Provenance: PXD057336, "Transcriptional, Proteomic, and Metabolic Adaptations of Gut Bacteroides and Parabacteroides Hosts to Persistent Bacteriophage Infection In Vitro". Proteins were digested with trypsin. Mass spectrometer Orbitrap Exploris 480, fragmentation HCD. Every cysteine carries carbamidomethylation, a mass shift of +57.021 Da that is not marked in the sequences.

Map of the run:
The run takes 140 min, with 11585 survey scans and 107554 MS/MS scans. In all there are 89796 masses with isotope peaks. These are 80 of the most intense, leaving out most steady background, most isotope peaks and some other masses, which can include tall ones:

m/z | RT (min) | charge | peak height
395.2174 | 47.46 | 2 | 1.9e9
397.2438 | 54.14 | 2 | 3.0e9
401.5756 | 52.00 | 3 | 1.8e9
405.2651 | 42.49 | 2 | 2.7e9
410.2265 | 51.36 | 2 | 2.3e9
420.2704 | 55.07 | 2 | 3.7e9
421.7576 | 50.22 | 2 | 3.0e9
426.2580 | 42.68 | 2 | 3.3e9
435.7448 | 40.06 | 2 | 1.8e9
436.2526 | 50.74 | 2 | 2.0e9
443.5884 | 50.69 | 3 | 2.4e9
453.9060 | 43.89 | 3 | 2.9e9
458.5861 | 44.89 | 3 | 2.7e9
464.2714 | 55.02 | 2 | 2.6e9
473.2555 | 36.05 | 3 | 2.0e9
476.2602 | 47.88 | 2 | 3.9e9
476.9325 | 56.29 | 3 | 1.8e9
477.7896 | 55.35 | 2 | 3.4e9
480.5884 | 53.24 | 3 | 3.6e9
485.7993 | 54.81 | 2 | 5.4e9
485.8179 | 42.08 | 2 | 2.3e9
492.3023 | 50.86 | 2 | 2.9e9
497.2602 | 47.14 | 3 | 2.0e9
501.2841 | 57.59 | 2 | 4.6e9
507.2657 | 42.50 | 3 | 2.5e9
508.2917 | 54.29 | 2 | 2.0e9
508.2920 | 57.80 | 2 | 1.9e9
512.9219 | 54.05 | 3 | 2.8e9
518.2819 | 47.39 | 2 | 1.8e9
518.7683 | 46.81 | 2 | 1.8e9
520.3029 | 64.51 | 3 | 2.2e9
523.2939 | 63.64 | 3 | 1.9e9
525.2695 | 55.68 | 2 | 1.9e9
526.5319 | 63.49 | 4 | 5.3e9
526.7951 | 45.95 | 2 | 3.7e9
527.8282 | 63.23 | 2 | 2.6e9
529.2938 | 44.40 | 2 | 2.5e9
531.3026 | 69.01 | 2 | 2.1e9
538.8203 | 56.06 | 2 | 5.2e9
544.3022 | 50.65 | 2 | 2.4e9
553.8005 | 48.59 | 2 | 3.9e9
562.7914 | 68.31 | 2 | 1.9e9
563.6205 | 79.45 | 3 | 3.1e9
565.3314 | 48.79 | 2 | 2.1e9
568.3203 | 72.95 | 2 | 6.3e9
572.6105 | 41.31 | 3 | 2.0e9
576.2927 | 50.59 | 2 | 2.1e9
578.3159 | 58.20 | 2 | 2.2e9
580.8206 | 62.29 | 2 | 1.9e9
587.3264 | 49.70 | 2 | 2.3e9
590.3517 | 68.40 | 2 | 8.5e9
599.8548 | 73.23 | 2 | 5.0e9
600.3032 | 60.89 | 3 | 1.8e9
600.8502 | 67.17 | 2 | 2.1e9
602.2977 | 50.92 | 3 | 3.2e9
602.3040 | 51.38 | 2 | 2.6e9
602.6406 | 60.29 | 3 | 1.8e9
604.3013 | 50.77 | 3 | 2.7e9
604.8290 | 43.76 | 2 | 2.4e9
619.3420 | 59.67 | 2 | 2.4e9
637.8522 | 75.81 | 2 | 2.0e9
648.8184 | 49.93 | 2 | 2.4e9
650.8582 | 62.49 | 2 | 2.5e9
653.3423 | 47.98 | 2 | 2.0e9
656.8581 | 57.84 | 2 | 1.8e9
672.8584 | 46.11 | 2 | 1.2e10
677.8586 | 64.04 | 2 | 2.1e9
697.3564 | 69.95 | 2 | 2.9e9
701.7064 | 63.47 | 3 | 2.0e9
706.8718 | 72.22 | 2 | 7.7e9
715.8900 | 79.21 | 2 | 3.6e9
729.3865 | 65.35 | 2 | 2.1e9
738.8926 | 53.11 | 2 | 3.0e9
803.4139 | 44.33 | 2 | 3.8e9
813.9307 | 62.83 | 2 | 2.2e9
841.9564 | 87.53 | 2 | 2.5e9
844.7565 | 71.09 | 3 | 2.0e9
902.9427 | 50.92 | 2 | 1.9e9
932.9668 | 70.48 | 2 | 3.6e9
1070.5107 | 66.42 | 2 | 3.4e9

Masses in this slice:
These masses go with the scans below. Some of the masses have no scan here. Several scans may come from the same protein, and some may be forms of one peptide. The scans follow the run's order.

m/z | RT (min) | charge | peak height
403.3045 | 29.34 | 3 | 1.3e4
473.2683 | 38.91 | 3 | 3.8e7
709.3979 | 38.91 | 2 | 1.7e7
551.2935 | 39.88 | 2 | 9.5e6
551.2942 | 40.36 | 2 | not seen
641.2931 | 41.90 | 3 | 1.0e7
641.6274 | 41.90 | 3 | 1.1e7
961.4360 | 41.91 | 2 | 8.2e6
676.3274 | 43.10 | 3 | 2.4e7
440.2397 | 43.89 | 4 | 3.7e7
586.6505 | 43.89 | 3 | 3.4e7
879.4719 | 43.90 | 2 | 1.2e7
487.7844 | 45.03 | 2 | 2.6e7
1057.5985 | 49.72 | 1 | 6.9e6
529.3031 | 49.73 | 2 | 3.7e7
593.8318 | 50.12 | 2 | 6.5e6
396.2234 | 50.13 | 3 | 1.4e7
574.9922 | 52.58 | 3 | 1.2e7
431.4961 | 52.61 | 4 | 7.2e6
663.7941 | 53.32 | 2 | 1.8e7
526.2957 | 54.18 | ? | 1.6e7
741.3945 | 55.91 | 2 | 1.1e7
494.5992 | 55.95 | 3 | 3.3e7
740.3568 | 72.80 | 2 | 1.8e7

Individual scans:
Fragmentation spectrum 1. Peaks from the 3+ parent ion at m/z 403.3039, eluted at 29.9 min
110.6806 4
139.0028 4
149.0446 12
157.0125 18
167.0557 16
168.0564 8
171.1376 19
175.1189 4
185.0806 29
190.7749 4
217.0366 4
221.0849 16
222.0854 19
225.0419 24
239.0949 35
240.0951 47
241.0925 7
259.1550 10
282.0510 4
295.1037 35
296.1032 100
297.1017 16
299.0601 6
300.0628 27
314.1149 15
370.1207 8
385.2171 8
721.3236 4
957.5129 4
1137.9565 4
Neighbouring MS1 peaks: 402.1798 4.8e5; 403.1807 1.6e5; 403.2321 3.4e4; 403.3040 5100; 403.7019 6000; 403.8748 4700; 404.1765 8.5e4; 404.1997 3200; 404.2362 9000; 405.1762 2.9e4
Suggested sequence: no peptide assigned

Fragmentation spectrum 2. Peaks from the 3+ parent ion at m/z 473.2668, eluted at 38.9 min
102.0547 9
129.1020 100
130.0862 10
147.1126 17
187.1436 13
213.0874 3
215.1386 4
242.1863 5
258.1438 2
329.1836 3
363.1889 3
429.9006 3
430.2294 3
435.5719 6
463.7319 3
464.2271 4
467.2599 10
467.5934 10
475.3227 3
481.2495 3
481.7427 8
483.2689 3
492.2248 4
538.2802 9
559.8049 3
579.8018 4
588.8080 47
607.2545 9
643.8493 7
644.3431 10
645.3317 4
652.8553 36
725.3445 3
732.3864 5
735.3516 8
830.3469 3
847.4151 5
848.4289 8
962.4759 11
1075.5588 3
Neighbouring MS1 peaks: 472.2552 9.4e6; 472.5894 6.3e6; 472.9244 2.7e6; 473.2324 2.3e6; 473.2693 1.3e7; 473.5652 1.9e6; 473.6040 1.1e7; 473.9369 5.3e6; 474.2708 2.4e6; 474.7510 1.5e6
Suggested sequence: IKTLNLKDESEK (prob. 0.99)
Protein: YncE family protein (DWX27_21230, A0A415N7L1, Bacteroides intestinalis)
Peak assignments: 102.0547 [immonium E]; 129.1020 [y1-H2O]; 130.0862 [y1-NH3]; 147.1126 [y1]; 187.1436 [int. TL-CO]; 215.1386 [int. TL]; 242.1863 [b2]; 258.1438 [y2-H2O]; 329.1836 [int. TLN]; 363.1889 [y3]; 435.5719 [y11^3]; 467.2599 [precursor-H2O^3]; 467.5934 [precursor-NH3^3]; 481.7427 [y8^2]; 492.2248 [y4]; 538.2802 [y9^2]; 579.8018 [y10-H2O^2]; 588.8080 [y10^2]; 607.2545 [y5]; 643.8493 [y11-H2O^2]; 644.3431 [y11-NH3^2]; 652.8553 [y11^2]; 735.3516 [y6]; 848.4289 [y7]; 962.4759 [y8]; 1075.5588 [y9]

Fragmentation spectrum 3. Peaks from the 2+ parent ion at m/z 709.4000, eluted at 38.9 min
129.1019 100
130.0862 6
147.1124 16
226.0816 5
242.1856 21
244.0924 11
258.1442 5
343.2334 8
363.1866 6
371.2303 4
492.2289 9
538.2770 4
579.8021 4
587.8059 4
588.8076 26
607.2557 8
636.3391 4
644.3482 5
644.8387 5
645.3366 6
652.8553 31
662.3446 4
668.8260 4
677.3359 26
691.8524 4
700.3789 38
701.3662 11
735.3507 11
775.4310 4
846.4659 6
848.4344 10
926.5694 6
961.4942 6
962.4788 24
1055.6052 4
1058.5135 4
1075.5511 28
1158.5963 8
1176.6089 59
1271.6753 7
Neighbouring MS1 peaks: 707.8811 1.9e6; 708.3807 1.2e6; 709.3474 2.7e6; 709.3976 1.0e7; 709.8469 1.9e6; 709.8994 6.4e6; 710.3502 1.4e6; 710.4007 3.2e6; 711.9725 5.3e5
Same neutral mass as scan 2, in a different charge state and at about the same time. Recurring here: that scan's y4, y5, y6, y7, y8, y9, y10^2 and y11^2.
Suggested sequence: IKTLNLKDESEK (prob. 0.99)
Protein: YncE family protein (DWX27_21230, A0A415N7L1, Bacteroides intestinalis)
Peak assignments: 129.1019 [y1-H2O]; 130.0862 [y1-NH3]; 147.1124 [y1]; 242.1856 [b2]; 258.1442 [y2-H2O]; 343.2334 [b3]; 363.1866 [y3]; 492.2289 [y4]; 579.8021 [y10-H2O^2]; 588.8076 [y10^2]; 607.2557 [y5]; 636.3391 [b11^2]; 644.3482 [y11-NH3^2]; 652.8553 [y11^2]; 735.3507 [y6]; 848.4344 [y7]; 926.5694 [b8]; 962.4788 [y8]; 1055.6052 [b9]; 1075.5511 [y9]; 1158.5963 [y10-H2O]; 1176.6089 [y10]; 1271.6753 [b11]
Likely also present: ENVNDALDKASNK, 2+, precursor 709.35. Ions: 244.0924 [b2]; 662.3446 [y6]; 775.4310 [y7]; 846.4659 [y8]; 961.4942 [y9]

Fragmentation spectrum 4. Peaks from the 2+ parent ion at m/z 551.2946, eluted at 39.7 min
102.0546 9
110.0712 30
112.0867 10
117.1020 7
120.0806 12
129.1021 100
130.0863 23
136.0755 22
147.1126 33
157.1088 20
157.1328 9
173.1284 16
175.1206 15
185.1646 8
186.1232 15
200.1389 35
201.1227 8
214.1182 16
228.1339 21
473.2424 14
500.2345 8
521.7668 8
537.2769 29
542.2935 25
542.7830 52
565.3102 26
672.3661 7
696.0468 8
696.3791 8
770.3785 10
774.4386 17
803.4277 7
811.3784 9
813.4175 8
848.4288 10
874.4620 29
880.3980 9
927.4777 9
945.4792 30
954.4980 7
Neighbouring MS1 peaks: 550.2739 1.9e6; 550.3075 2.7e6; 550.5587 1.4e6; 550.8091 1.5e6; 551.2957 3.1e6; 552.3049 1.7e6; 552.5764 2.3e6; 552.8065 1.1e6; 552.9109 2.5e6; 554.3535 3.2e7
Suggested sequence: RPPADYIGGR (prob. 0.99)
Protein: DUF4199 domain-containing protein (DW712_03570, A0A414LI88, Bacteroides intestinalis)
Peak assignments: 112.0867 [immonium R-NH3]; 136.0755 [immonium Y]; 157.1088 [y1-H2O]; 175.1206 [y1]; 228.1339 [int. IGG]; 473.2424 [y9^2]; 537.2769 [b5]; 542.2935 [precursor-H2O^2]; 542.7830 [precursor-NH3^2]; 565.3102 [y5]; 813.4175 [b7]; 848.4288 [y8]; 927.4777 [b9]; 945.4792 [y9]

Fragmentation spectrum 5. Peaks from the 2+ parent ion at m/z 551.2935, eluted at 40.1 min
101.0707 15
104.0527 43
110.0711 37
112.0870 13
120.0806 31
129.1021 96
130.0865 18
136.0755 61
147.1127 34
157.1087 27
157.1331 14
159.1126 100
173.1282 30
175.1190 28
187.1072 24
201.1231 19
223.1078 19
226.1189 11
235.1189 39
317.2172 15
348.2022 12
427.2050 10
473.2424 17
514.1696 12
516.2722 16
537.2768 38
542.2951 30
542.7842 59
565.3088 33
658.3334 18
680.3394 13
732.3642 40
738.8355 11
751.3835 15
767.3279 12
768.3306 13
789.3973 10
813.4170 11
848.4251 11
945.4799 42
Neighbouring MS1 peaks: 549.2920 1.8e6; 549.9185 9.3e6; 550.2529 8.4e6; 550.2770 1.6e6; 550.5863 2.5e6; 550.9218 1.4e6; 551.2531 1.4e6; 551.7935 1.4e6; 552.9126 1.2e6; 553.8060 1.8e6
The same precursor as scan 4 and at about the same time. Shared peaks include scan 4's b5, b7, y1, y5, y8, y9 and y9^2.
Suggested sequence: RPPADYIGGR (prob. 0.99)
Protein: DUF4199 domain-containing protein (DW712_03570, A0A414LI88, Bacteroides intestinalis)
Peak assignments: 112.0870 [immonium R-NH3]; 136.0755 [immonium Y]; 157.1087 [y1-H2O]; 175.1190 [y1]; 473.2424 [y9^2]; 537.2768 [b5]; 542.7842 [precursor-NH3^2]; 565.3088 [y5]; 680.3394 [y6]; 813.4170 [b7]; 848.4251 [y8]; 945.4799 [y9]

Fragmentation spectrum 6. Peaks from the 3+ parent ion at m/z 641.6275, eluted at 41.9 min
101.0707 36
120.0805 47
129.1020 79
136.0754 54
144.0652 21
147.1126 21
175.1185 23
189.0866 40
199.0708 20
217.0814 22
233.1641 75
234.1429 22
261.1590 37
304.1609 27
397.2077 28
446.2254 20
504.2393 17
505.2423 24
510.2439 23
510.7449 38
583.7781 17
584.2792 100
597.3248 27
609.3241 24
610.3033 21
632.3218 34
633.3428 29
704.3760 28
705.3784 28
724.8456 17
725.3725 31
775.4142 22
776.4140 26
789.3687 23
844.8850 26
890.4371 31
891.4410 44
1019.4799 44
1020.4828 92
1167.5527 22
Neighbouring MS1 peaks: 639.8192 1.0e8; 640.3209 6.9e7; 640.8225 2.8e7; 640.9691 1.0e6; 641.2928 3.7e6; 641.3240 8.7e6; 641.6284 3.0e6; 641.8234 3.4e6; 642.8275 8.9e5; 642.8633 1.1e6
Suggested sequence: DTQESDKETYQTVYSK via the M+1 peak (prob. 0.80); or DTEESDKETYQTVYSK (prob. 0.10)
Different peptides fit this precursor.
Protein: S-adenosylmethionine:tRNA ribosyltransferase-isomerase (queA_1, A0A6N2VHS7, Bacteroides intestinalis), if the peptide is right
Peak assignments (best match): 101.0707 [immonium Q]; 129.1020 [y1-H2O]; 136.0754 [immonium Y]; 147.1126 [y1]; 189.0866 [a2]; 199.0708 [b2-H2O]; 217.0814 [b2]; 234.1429 [y2]; 397.2077 [y3]; 597.3248 [y5]; 724.8456 [y12^2]; 789.3687 [y13^2]; 844.8850 [y14-NH3^2]

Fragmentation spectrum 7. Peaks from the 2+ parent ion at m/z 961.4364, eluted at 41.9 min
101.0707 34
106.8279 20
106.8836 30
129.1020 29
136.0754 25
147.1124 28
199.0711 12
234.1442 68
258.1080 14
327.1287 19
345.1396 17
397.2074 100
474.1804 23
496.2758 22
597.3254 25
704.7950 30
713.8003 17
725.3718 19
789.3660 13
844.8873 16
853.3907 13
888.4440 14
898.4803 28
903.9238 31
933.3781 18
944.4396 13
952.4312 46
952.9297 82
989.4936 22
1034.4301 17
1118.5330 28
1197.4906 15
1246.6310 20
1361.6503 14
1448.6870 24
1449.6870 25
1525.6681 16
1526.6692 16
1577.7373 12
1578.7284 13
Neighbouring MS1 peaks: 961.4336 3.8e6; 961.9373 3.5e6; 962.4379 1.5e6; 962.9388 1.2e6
Suggested sequence: DTQESDKETYQTVYSK (prob. 0.99)
Protein: S-adenosylmethionine:tRNA ribosyltransferase-isomerase (queA_1, A0A6N2VHS7, Bacteroides intestinalis)
Peak assignments: 101.0707 [immonium Q]; 129.1020 [y1-H2O]; 136.0754 [immonium Y]; 147.1124 [y1]; 199.0711 [b2-H2O]; 234.1442 [y2]; 258.1080 [int. QE]; 327.1287 [b3-H2O]; 345.1396 [b3]; 397.2074 [y3]; 474.1804 [b4]; 496.2758 [y4]; 597.3254 [y5]; 704.7950 [b12-H2O^2]; 713.8003 [b12^2]; 725.3718 [y6]; 789.3660 [y13^2]; 844.8873 [y14-NH3^2]; 853.3907 [y14^2]; 888.4440 [y7]; 903.9238 [y15^2]; 933.3781 [b8]; 952.4312 [precursor-H2O^2]; 952.9297 [precursor-NH3^2]; 989.4936 [y8]; 1034.4301 [b9]; 1118.5330 [y9]; 1197.4906 [b10]; 1246.6310 [y10]; 1361.6503 [y11]; 1448.6870 [y12]; 1449.6870 [y12 M+1]; 1525.6681 [b13]; 1526.6692 [b13 M+1]; 1577.7373 [y13]; 1578.7284 [y13 M+1]

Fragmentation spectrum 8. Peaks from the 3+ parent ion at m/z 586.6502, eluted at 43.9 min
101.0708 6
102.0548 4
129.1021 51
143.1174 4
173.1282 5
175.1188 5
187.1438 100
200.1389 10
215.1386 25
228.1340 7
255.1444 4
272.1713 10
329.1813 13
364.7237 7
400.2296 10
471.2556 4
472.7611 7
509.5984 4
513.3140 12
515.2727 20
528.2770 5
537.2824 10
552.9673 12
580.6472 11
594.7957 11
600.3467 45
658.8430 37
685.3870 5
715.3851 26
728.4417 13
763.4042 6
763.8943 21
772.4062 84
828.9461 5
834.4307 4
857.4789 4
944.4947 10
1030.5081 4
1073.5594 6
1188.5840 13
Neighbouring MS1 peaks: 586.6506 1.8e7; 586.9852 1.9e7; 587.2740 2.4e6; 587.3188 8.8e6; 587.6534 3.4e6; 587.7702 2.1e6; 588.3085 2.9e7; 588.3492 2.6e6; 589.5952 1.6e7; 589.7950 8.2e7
Suggested sequence: TLNLKDESEKSIQPR (prob. 0.99)
Protein: YncE family protein (DWX27_21230, A0A415N7L1, Bacteroides intestinalis)
Peak assignments: 101.0708 [immonium Q]; 102.0548 [immonium E]; 175.1188 [y1]; 187.1438 [a2]; 200.1389 [int. LN-CO]; 215.1386 [b2]; 228.1340 [int. LN]; 255.1444 [y2-NH3]; 272.1713 [y2]; 329.1813 [b3]; 364.7237 [y6^2]; 400.2296 [y3]; 471.2556 [int. NLKD]; 472.7611 [y8^2]; 513.3140 [y4]; 515.2727 [y13^3]; 528.2770 [y9-H2O^2]; 537.2824 [y9^2]; 552.9673 [y14^3]; 580.6472 [precursor-H2O^3]; 594.7957 [y10^2]; 600.3467 [y5]; 658.8430 [y11^2]; 685.3870 [b6]; 715.3851 [y12^2]; 728.4417 [y6]; 763.4042 [y13-H2O^2]; 763.8943 [y13-NH3^2]; 772.4062 [y13^2]; 828.9461 [y14^2]; 857.4789 [y7]; 1030.5081 [b9]; 1073.5594 [y9]; 1188.5840 [y10]

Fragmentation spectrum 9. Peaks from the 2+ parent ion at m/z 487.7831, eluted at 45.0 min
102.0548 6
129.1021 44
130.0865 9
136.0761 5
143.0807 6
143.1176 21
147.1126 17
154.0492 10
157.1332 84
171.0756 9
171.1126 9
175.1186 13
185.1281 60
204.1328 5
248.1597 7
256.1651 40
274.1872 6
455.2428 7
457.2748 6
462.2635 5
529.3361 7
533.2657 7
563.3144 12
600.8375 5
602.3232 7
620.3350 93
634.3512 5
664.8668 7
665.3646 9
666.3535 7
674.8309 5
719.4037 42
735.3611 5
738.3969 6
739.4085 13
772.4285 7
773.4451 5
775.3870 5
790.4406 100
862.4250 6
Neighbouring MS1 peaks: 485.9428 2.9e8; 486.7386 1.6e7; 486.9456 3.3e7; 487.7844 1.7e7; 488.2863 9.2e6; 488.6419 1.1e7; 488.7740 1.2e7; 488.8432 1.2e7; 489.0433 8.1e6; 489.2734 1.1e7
Suggested sequence: AIAVGTTSVR (prob. 0.99)
Protein: S-adenosylmethionine:tRNA ribosyltransferase-isomerase (queA_1, A0A6N2VHS7, Bacteroides intestinalis)
Peak assignments: 143.1176 [int. AV-CO]; 157.1332 [a2]; 171.1126 [int. AV]; 175.1186 [y1]; 185.1281 [b2]; 256.1651 [b3]; 274.1872 [y2]; 462.2635 [y4]; 563.3144 [y5]; 602.3232 [y6-H2O]; 620.3350 [y6]; 719.4037 [y7]; 772.4285 [y8-H2O]; 790.4406 [y8]

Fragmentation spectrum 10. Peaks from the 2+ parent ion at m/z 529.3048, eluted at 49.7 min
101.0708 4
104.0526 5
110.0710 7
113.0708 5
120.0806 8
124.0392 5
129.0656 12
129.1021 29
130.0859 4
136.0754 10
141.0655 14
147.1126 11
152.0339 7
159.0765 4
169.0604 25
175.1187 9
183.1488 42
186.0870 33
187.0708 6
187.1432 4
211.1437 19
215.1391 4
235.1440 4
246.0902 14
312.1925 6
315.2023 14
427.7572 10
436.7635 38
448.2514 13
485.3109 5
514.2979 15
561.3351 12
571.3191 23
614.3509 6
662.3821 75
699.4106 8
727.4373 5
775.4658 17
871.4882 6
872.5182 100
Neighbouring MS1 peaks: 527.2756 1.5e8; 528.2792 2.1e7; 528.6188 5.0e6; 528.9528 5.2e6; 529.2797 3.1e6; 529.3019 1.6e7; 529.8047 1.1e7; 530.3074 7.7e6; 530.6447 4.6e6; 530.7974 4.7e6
Suggested sequence: GQPITLTATR (prob. 0.99)
Protein: S-adenosylmethionine:tRNA ribosyltransferase-isomerase (queA_1, A0A6N2VHS7, Bacteroides intestinalis)
Peak assignments: 101.0708 [immonium Q]; 169.0604 [b2-NH3]; 175.1187 [y1]; 183.1488 [int. PI-CO]; 186.0870 [b2]; 187.1432 [int. IT-CO]; 211.1437 [int. PI]; 215.1391 [int. IT]; 312.1925 [int. PIT]; 427.7572 [y8-H2O^2]; 436.7635 [y8^2]; 448.2514 [y4]; 561.3351 [y5]; 662.3821 [y6]; 775.4658 [y7]; 872.5182 [y8]
Likely also present: ADGSLEGLPAK, 2+, precursor 529.28. Ions: 147.1126 [y1]; 187.0708 [b2]; 315.2023 [y3]; 485.3109 [y5]; 614.3509 [y6]; 727.4373 [y7]; 871.4882 [y9]

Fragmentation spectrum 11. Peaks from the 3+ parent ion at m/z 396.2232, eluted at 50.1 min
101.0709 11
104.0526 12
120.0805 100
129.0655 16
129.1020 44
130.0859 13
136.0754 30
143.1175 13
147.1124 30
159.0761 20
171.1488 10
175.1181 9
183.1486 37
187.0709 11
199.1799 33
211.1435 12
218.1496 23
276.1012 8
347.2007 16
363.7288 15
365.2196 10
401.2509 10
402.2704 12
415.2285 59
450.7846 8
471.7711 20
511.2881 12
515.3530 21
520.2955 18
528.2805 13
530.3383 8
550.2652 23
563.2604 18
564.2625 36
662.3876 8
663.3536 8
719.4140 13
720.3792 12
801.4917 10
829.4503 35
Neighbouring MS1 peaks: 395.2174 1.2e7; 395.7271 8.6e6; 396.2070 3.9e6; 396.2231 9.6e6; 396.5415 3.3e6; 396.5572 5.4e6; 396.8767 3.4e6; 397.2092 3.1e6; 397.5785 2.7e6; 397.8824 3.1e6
Suggested sequence: FPLPVRDQSK (prob. 0.90)
Protein: S-adenosylmethionine:tRNA ribosyltransferase-isomerase (queA_1, A0A6N2VHS7, Bacteroides intestinalis)
Peak assignments: 101.0709 [immonium Q]; 120.0805 [immonium F]; 129.1020 [y1-H2O]; 130.0859 [y1-NH3]; 147.1124 [y1]; 347.2007 [y9^3]; 415.2285 [y7^2]; 471.7711 [y8^2]; 511.2881 [y9-H2O^2]; 520.2955 [y9^2]; 829.4503 [y7]

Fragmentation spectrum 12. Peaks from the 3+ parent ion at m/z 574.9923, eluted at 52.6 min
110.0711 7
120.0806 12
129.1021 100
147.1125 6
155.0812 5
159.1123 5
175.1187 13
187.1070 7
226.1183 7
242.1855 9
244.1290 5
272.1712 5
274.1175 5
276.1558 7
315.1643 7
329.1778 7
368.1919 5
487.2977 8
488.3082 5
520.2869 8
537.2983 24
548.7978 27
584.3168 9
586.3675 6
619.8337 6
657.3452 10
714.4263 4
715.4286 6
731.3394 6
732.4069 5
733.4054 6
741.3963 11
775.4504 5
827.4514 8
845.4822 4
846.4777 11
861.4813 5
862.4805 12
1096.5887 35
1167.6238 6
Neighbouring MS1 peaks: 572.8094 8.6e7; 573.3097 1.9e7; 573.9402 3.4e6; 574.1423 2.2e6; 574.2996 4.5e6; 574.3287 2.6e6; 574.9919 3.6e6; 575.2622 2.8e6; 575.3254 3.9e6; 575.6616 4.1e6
Suggested sequence: IKGSVAAPTAGLHFTPR (prob. 0.99)
Protein: S-adenosylmethionine:tRNA ribosyltransferase-isomerase (queA_1, A0A6N2VHS7, Bacteroides intestinalis)
Peak assignments: 110.0711 [immonium H]; 120.0806 [immonium F]; 175.1187 [y1]; 226.1183 [int. GSV-H2O]; 242.1855 [b2]; 244.1290 [int. GSV]; 272.1712 [y2]; 315.1643 [int. GSVA]; 329.1778 [y5^2]; 520.2869 [y4]; 537.2983 [y16^3]; 548.7978 [y10^2]; 584.3168 [y11^2]; 619.8337 [y12^2]; 657.3452 [y5]; 741.3963 [y15^2]; 827.4514 [y7]; 1096.5887 [y10]; 1167.6238 [y11]

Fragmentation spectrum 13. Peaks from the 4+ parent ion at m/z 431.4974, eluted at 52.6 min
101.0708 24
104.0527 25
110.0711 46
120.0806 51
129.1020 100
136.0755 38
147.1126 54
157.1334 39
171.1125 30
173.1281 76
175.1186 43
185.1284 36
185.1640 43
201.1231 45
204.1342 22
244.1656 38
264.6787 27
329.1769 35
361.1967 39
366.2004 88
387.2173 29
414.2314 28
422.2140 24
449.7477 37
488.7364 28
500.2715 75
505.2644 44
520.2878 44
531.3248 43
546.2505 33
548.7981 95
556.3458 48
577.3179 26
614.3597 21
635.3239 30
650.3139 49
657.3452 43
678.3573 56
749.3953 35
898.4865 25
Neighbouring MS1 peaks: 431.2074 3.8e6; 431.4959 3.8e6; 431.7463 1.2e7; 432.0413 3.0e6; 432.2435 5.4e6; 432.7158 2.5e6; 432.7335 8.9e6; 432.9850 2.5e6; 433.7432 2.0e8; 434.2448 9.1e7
The same neutral mass as scan 12, in a different charge state and at about the same time. Recurring here: that scan's y1, y4, y5, y5^2 and y10^2.
Suggested sequence: IKGSVAAPTAGLHFTPR (prob. 0.99)
Protein: S-adenosylmethionine:tRNA ribosyltransferase-isomerase (queA_1, A0A6N2VHS7, Bacteroides intestinalis)
Peak assignments: 110.0711 [immonium H]; 120.0806 [immonium F]; 175.1186 [y1]; 329.1769 [y5^2]; 366.2004 [y10^3]; 414.2314 [y7^2]; 449.7477 [y8^2]; 500.2715 [y9^2]; 520.2878 [y4]; 548.7981 [y10^2]; 556.3458 [b6]; 657.3452 [y5]; 898.4865 [y8]

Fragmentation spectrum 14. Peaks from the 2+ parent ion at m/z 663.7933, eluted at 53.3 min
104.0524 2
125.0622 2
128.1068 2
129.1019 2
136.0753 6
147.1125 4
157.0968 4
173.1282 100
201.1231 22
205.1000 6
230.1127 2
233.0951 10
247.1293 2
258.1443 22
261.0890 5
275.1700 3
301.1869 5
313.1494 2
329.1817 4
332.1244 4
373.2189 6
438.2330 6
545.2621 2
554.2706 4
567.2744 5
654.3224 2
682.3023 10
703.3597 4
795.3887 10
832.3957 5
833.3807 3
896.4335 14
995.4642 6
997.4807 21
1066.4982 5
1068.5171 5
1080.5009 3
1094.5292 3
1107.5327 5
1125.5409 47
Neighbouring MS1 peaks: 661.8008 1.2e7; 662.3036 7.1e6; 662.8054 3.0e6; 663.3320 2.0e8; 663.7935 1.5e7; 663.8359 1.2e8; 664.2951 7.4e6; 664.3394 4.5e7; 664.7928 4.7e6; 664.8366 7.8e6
Suggested sequence: MEAYECGIPTR (prob. 0.90)
Protein: NADH-quinone oxidoreductase subunit A (nuoA, A0A139LEX1, Bacteroides intestinalis)
Peak assignments: 104.0524 [immonium M]; 136.0753 [immonium Y]; 233.0951 [a2]; 261.0890 [b2]; 332.1244 [b3]; 373.2189 [y3]; 703.3597 [y6]; 832.3957 [y7]; 995.4642 [y8]; 1066.4982 [y9]
Likely also present: SIGATTLDEYQK, 2+, precursor 663.33. Ions: 147.1125 [y1]; 201.1231 [b2]; 258.1443 [b3]; 275.1700 [y2]; 329.1817 [b4]; 438.2330 [y3]; 567.2744 [y4]; 682.3023 [y5]; 795.3887 [y6]; 896.4335 [y7]; 997.4807 [y8]; 1068.5171 [y9]; 1125.5409 [y10]

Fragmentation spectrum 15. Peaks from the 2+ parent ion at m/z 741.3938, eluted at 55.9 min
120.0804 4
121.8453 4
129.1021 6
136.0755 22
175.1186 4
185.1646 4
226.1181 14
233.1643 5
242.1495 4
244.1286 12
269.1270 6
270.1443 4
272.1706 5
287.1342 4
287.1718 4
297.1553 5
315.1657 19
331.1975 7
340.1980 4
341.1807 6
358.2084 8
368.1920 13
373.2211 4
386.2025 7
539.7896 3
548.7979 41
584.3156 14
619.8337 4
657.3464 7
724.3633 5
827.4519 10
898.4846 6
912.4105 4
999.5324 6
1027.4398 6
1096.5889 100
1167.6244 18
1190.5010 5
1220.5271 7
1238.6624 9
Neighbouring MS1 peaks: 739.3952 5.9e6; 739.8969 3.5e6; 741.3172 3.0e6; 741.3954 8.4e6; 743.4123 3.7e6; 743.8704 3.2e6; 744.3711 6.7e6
Against scan 12, the neutral mass is about 241.18 Da lighter. Shared peaks include scan 12's y2, y5, y7, y10, y10^2, y11, y11^2 and y12^2.
Suggested sequence: GSVAAPTAGLHFTPR (prob. 0.99)
Protein: S-adenosylmethionine:tRNA ribosyltransferase-isomerase (queA_1, A0A6N2VHS7, Bacteroides intestinalis)
Peak assignments: 120.0804 [immonium F]; 175.1186 [y1]; 226.1181 [b3-H2O]; 242.1495 [int. VAA]; 244.1286 [b3]; 270.1443 [int. APT]; 272.1706 [y2]; 287.1718 [a4]; 297.1553 [b4-H2O]; 315.1657 [b4]; 341.1807 [int. AAPT]; 358.2084 [a5]; 368.1920 [b5-H2O]; 373.2211 [y3]; 386.2025 [b5]; 539.7896 [y10-H2O^2]; 548.7979 [y10^2]; 584.3156 [y11^2]; 619.8337 [y12^2]; 657.3464 [y5]; 827.4519 [y7]; 898.4846 [y8]; 999.5324 [y9]; 1096.5889 [y10]; 1167.6244 [y11]; 1238.6624 [y12]
Likely also present: AGYYDGMETYPSK, 2+, precursor 741.31. Ions: 331.1975 [y3]; 912.4105 [y8]; 1027.4398 [y9]; 1190.5010 [y10]

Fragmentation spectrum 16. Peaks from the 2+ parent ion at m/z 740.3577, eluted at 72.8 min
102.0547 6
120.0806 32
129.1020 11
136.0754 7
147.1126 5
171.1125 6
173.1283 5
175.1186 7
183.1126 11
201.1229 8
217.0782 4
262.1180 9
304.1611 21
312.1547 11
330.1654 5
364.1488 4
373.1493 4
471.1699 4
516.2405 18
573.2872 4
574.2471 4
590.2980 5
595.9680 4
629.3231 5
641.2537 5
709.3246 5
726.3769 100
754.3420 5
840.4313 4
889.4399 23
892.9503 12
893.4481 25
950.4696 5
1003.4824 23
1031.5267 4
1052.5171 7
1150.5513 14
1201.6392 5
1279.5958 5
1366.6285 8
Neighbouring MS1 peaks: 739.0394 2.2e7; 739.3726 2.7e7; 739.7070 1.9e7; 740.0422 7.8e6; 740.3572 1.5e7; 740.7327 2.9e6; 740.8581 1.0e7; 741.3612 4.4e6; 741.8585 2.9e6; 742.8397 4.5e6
Suggested sequence: ISEFNYPLPDER (prob. 0.99)
Protein: S-adenosylmethionine:tRNA ribosyltransferase-isomerase (queA_1, A0A6N2VHS7, Bacteroides intestinalis)
Peak assignments: 102.0547 [immonium E]; 120.0806 [immonium F]; 136.0754 [immonium Y]; 173.1283 [a2]; 175.1186 [y1]; 183.1126 [b2-H2O]; 201.1229 [b2]; 262.1180 [int. FN]; 304.1611 [y2]; 312.1547 [b3-H2O]; 330.1654 [b3]; 364.1488 [int. SEF]; 516.2405 [y4]; 574.2471 [b5-NH3]; 629.3231 [y5]; 726.3769 [y6]; 754.3420 [b6]; 889.4399 [y7]; 1003.4824 [y8]; 1150.5513 [y9]; 1279.5958 [y10]; 1366.6285 [y11]

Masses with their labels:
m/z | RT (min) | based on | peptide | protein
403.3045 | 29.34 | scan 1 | unlabelled | -
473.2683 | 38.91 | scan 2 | IKTLNLKDESEK | YncE family protein (A0A415N7L1)
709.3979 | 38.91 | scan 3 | IKTLNLKDESEK | YncE family protein (A0A415N7L1)
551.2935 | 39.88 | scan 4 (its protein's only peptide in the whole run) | RPPADYIGGR | DUF4199 domain-containing protein (A0A414LI88) (rests on one peptide)
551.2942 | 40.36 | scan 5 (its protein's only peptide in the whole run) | RPPADYIGGR | DUF4199 domain-containing protein (A0A414LI88) (rests on one peptide)
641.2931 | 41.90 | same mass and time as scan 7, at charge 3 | DTQESDKETYQTVYSK | S-adenosylmethionine:tRNA ribosyltransferase-isomerase (A0A6N2VHS7)
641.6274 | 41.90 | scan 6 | DTQESDKETYQTVYSK via the M+1 peak (uncertain) | S-adenosylmethionine:tRNA ribosyltransferase-isomerase (A0A6N2VHS7), if the peptide is right
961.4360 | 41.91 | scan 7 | DTQESDKETYQTVYSK | S-adenosylmethionine:tRNA ribosyltransferase-isomerase (A0A6N2VHS7)
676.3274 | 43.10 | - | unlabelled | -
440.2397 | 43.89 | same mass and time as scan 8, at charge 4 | TLNLKDESEKSIQPR | YncE family protein (A0A415N7L1)
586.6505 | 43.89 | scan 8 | TLNLKDESEKSIQPR | YncE family protein (A0A415N7L1)
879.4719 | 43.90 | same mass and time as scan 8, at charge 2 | TLNLKDESEKSIQPR | YncE family protein (A0A415N7L1)
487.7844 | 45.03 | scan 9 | AIAVGTTSVR | S-adenosylmethionine:tRNA ribosyltransferase-isomerase (A0A6N2VHS7)
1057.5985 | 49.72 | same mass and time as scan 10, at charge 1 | GQPITLTATR | S-adenosylmethionine:tRNA ribosyltransferase-isomerase (A0A6N2VHS7)
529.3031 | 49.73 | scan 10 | GQPITLTATR | S-adenosylmethionine:tRNA ribosyltransferase-isomerase (A0A6N2VHS7)
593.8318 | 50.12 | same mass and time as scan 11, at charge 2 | FPLPVRDQSK | S-adenosylmethionine:tRNA ribosyltransferase-isomerase (A0A6N2VHS7)
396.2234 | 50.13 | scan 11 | FPLPVRDQSK | S-adenosylmethionine:tRNA ribosyltransferase-isomerase (A0A6N2VHS7)
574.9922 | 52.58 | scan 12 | IKGSVAAPTAGLHFTPR | S-adenosylmethionine:tRNA ribosyltransferase-isomerase (A0A6N2VHS7)
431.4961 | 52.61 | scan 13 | IKGSVAAPTAGLHFTPR | S-adenosylmethionine:tRNA ribosyltransferase-isomerase (A0A6N2VHS7)
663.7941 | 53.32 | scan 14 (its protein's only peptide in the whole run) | MEAYECGIPTR | nuoA (rests on one peptide)
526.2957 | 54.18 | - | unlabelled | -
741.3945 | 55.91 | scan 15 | GSVAAPTAGLHFTPR | S-adenosylmethionine:tRNA ribosyltransferase-isomerase (A0A6N2VHS7)
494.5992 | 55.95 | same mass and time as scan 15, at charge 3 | GSVAAPTAGLHFTPR | S-adenosylmethionine:tRNA ribosyltransferase-isomerase (A0A6N2VHS7)
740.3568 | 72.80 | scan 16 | ISEFNYPLPDER | S-adenosylmethionine:tRNA ribosyltransferase-isomerase (A0A6N2VHS7)

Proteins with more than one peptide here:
- Scans 2, 3 and 8: 2 peptides of YncE family protein (DWX27_21230, A0A415N7L1, Bacteroides intestinalis). These scans cover residues 112-128 of its 356 residues.
- Scans 7, 9, 10, 11, 12, 13, 15 and 16: 7 peptides of S-adenosylmethionine:tRNA ribosyltransferase-isomerase (queA_1, A0A6N2VHS7, Bacteroides intestinalis). These scans cover residues 18-29, 33-42, 139-148, 188-220 and 279-288 of its 417 residues. Scan 6 may belong here too.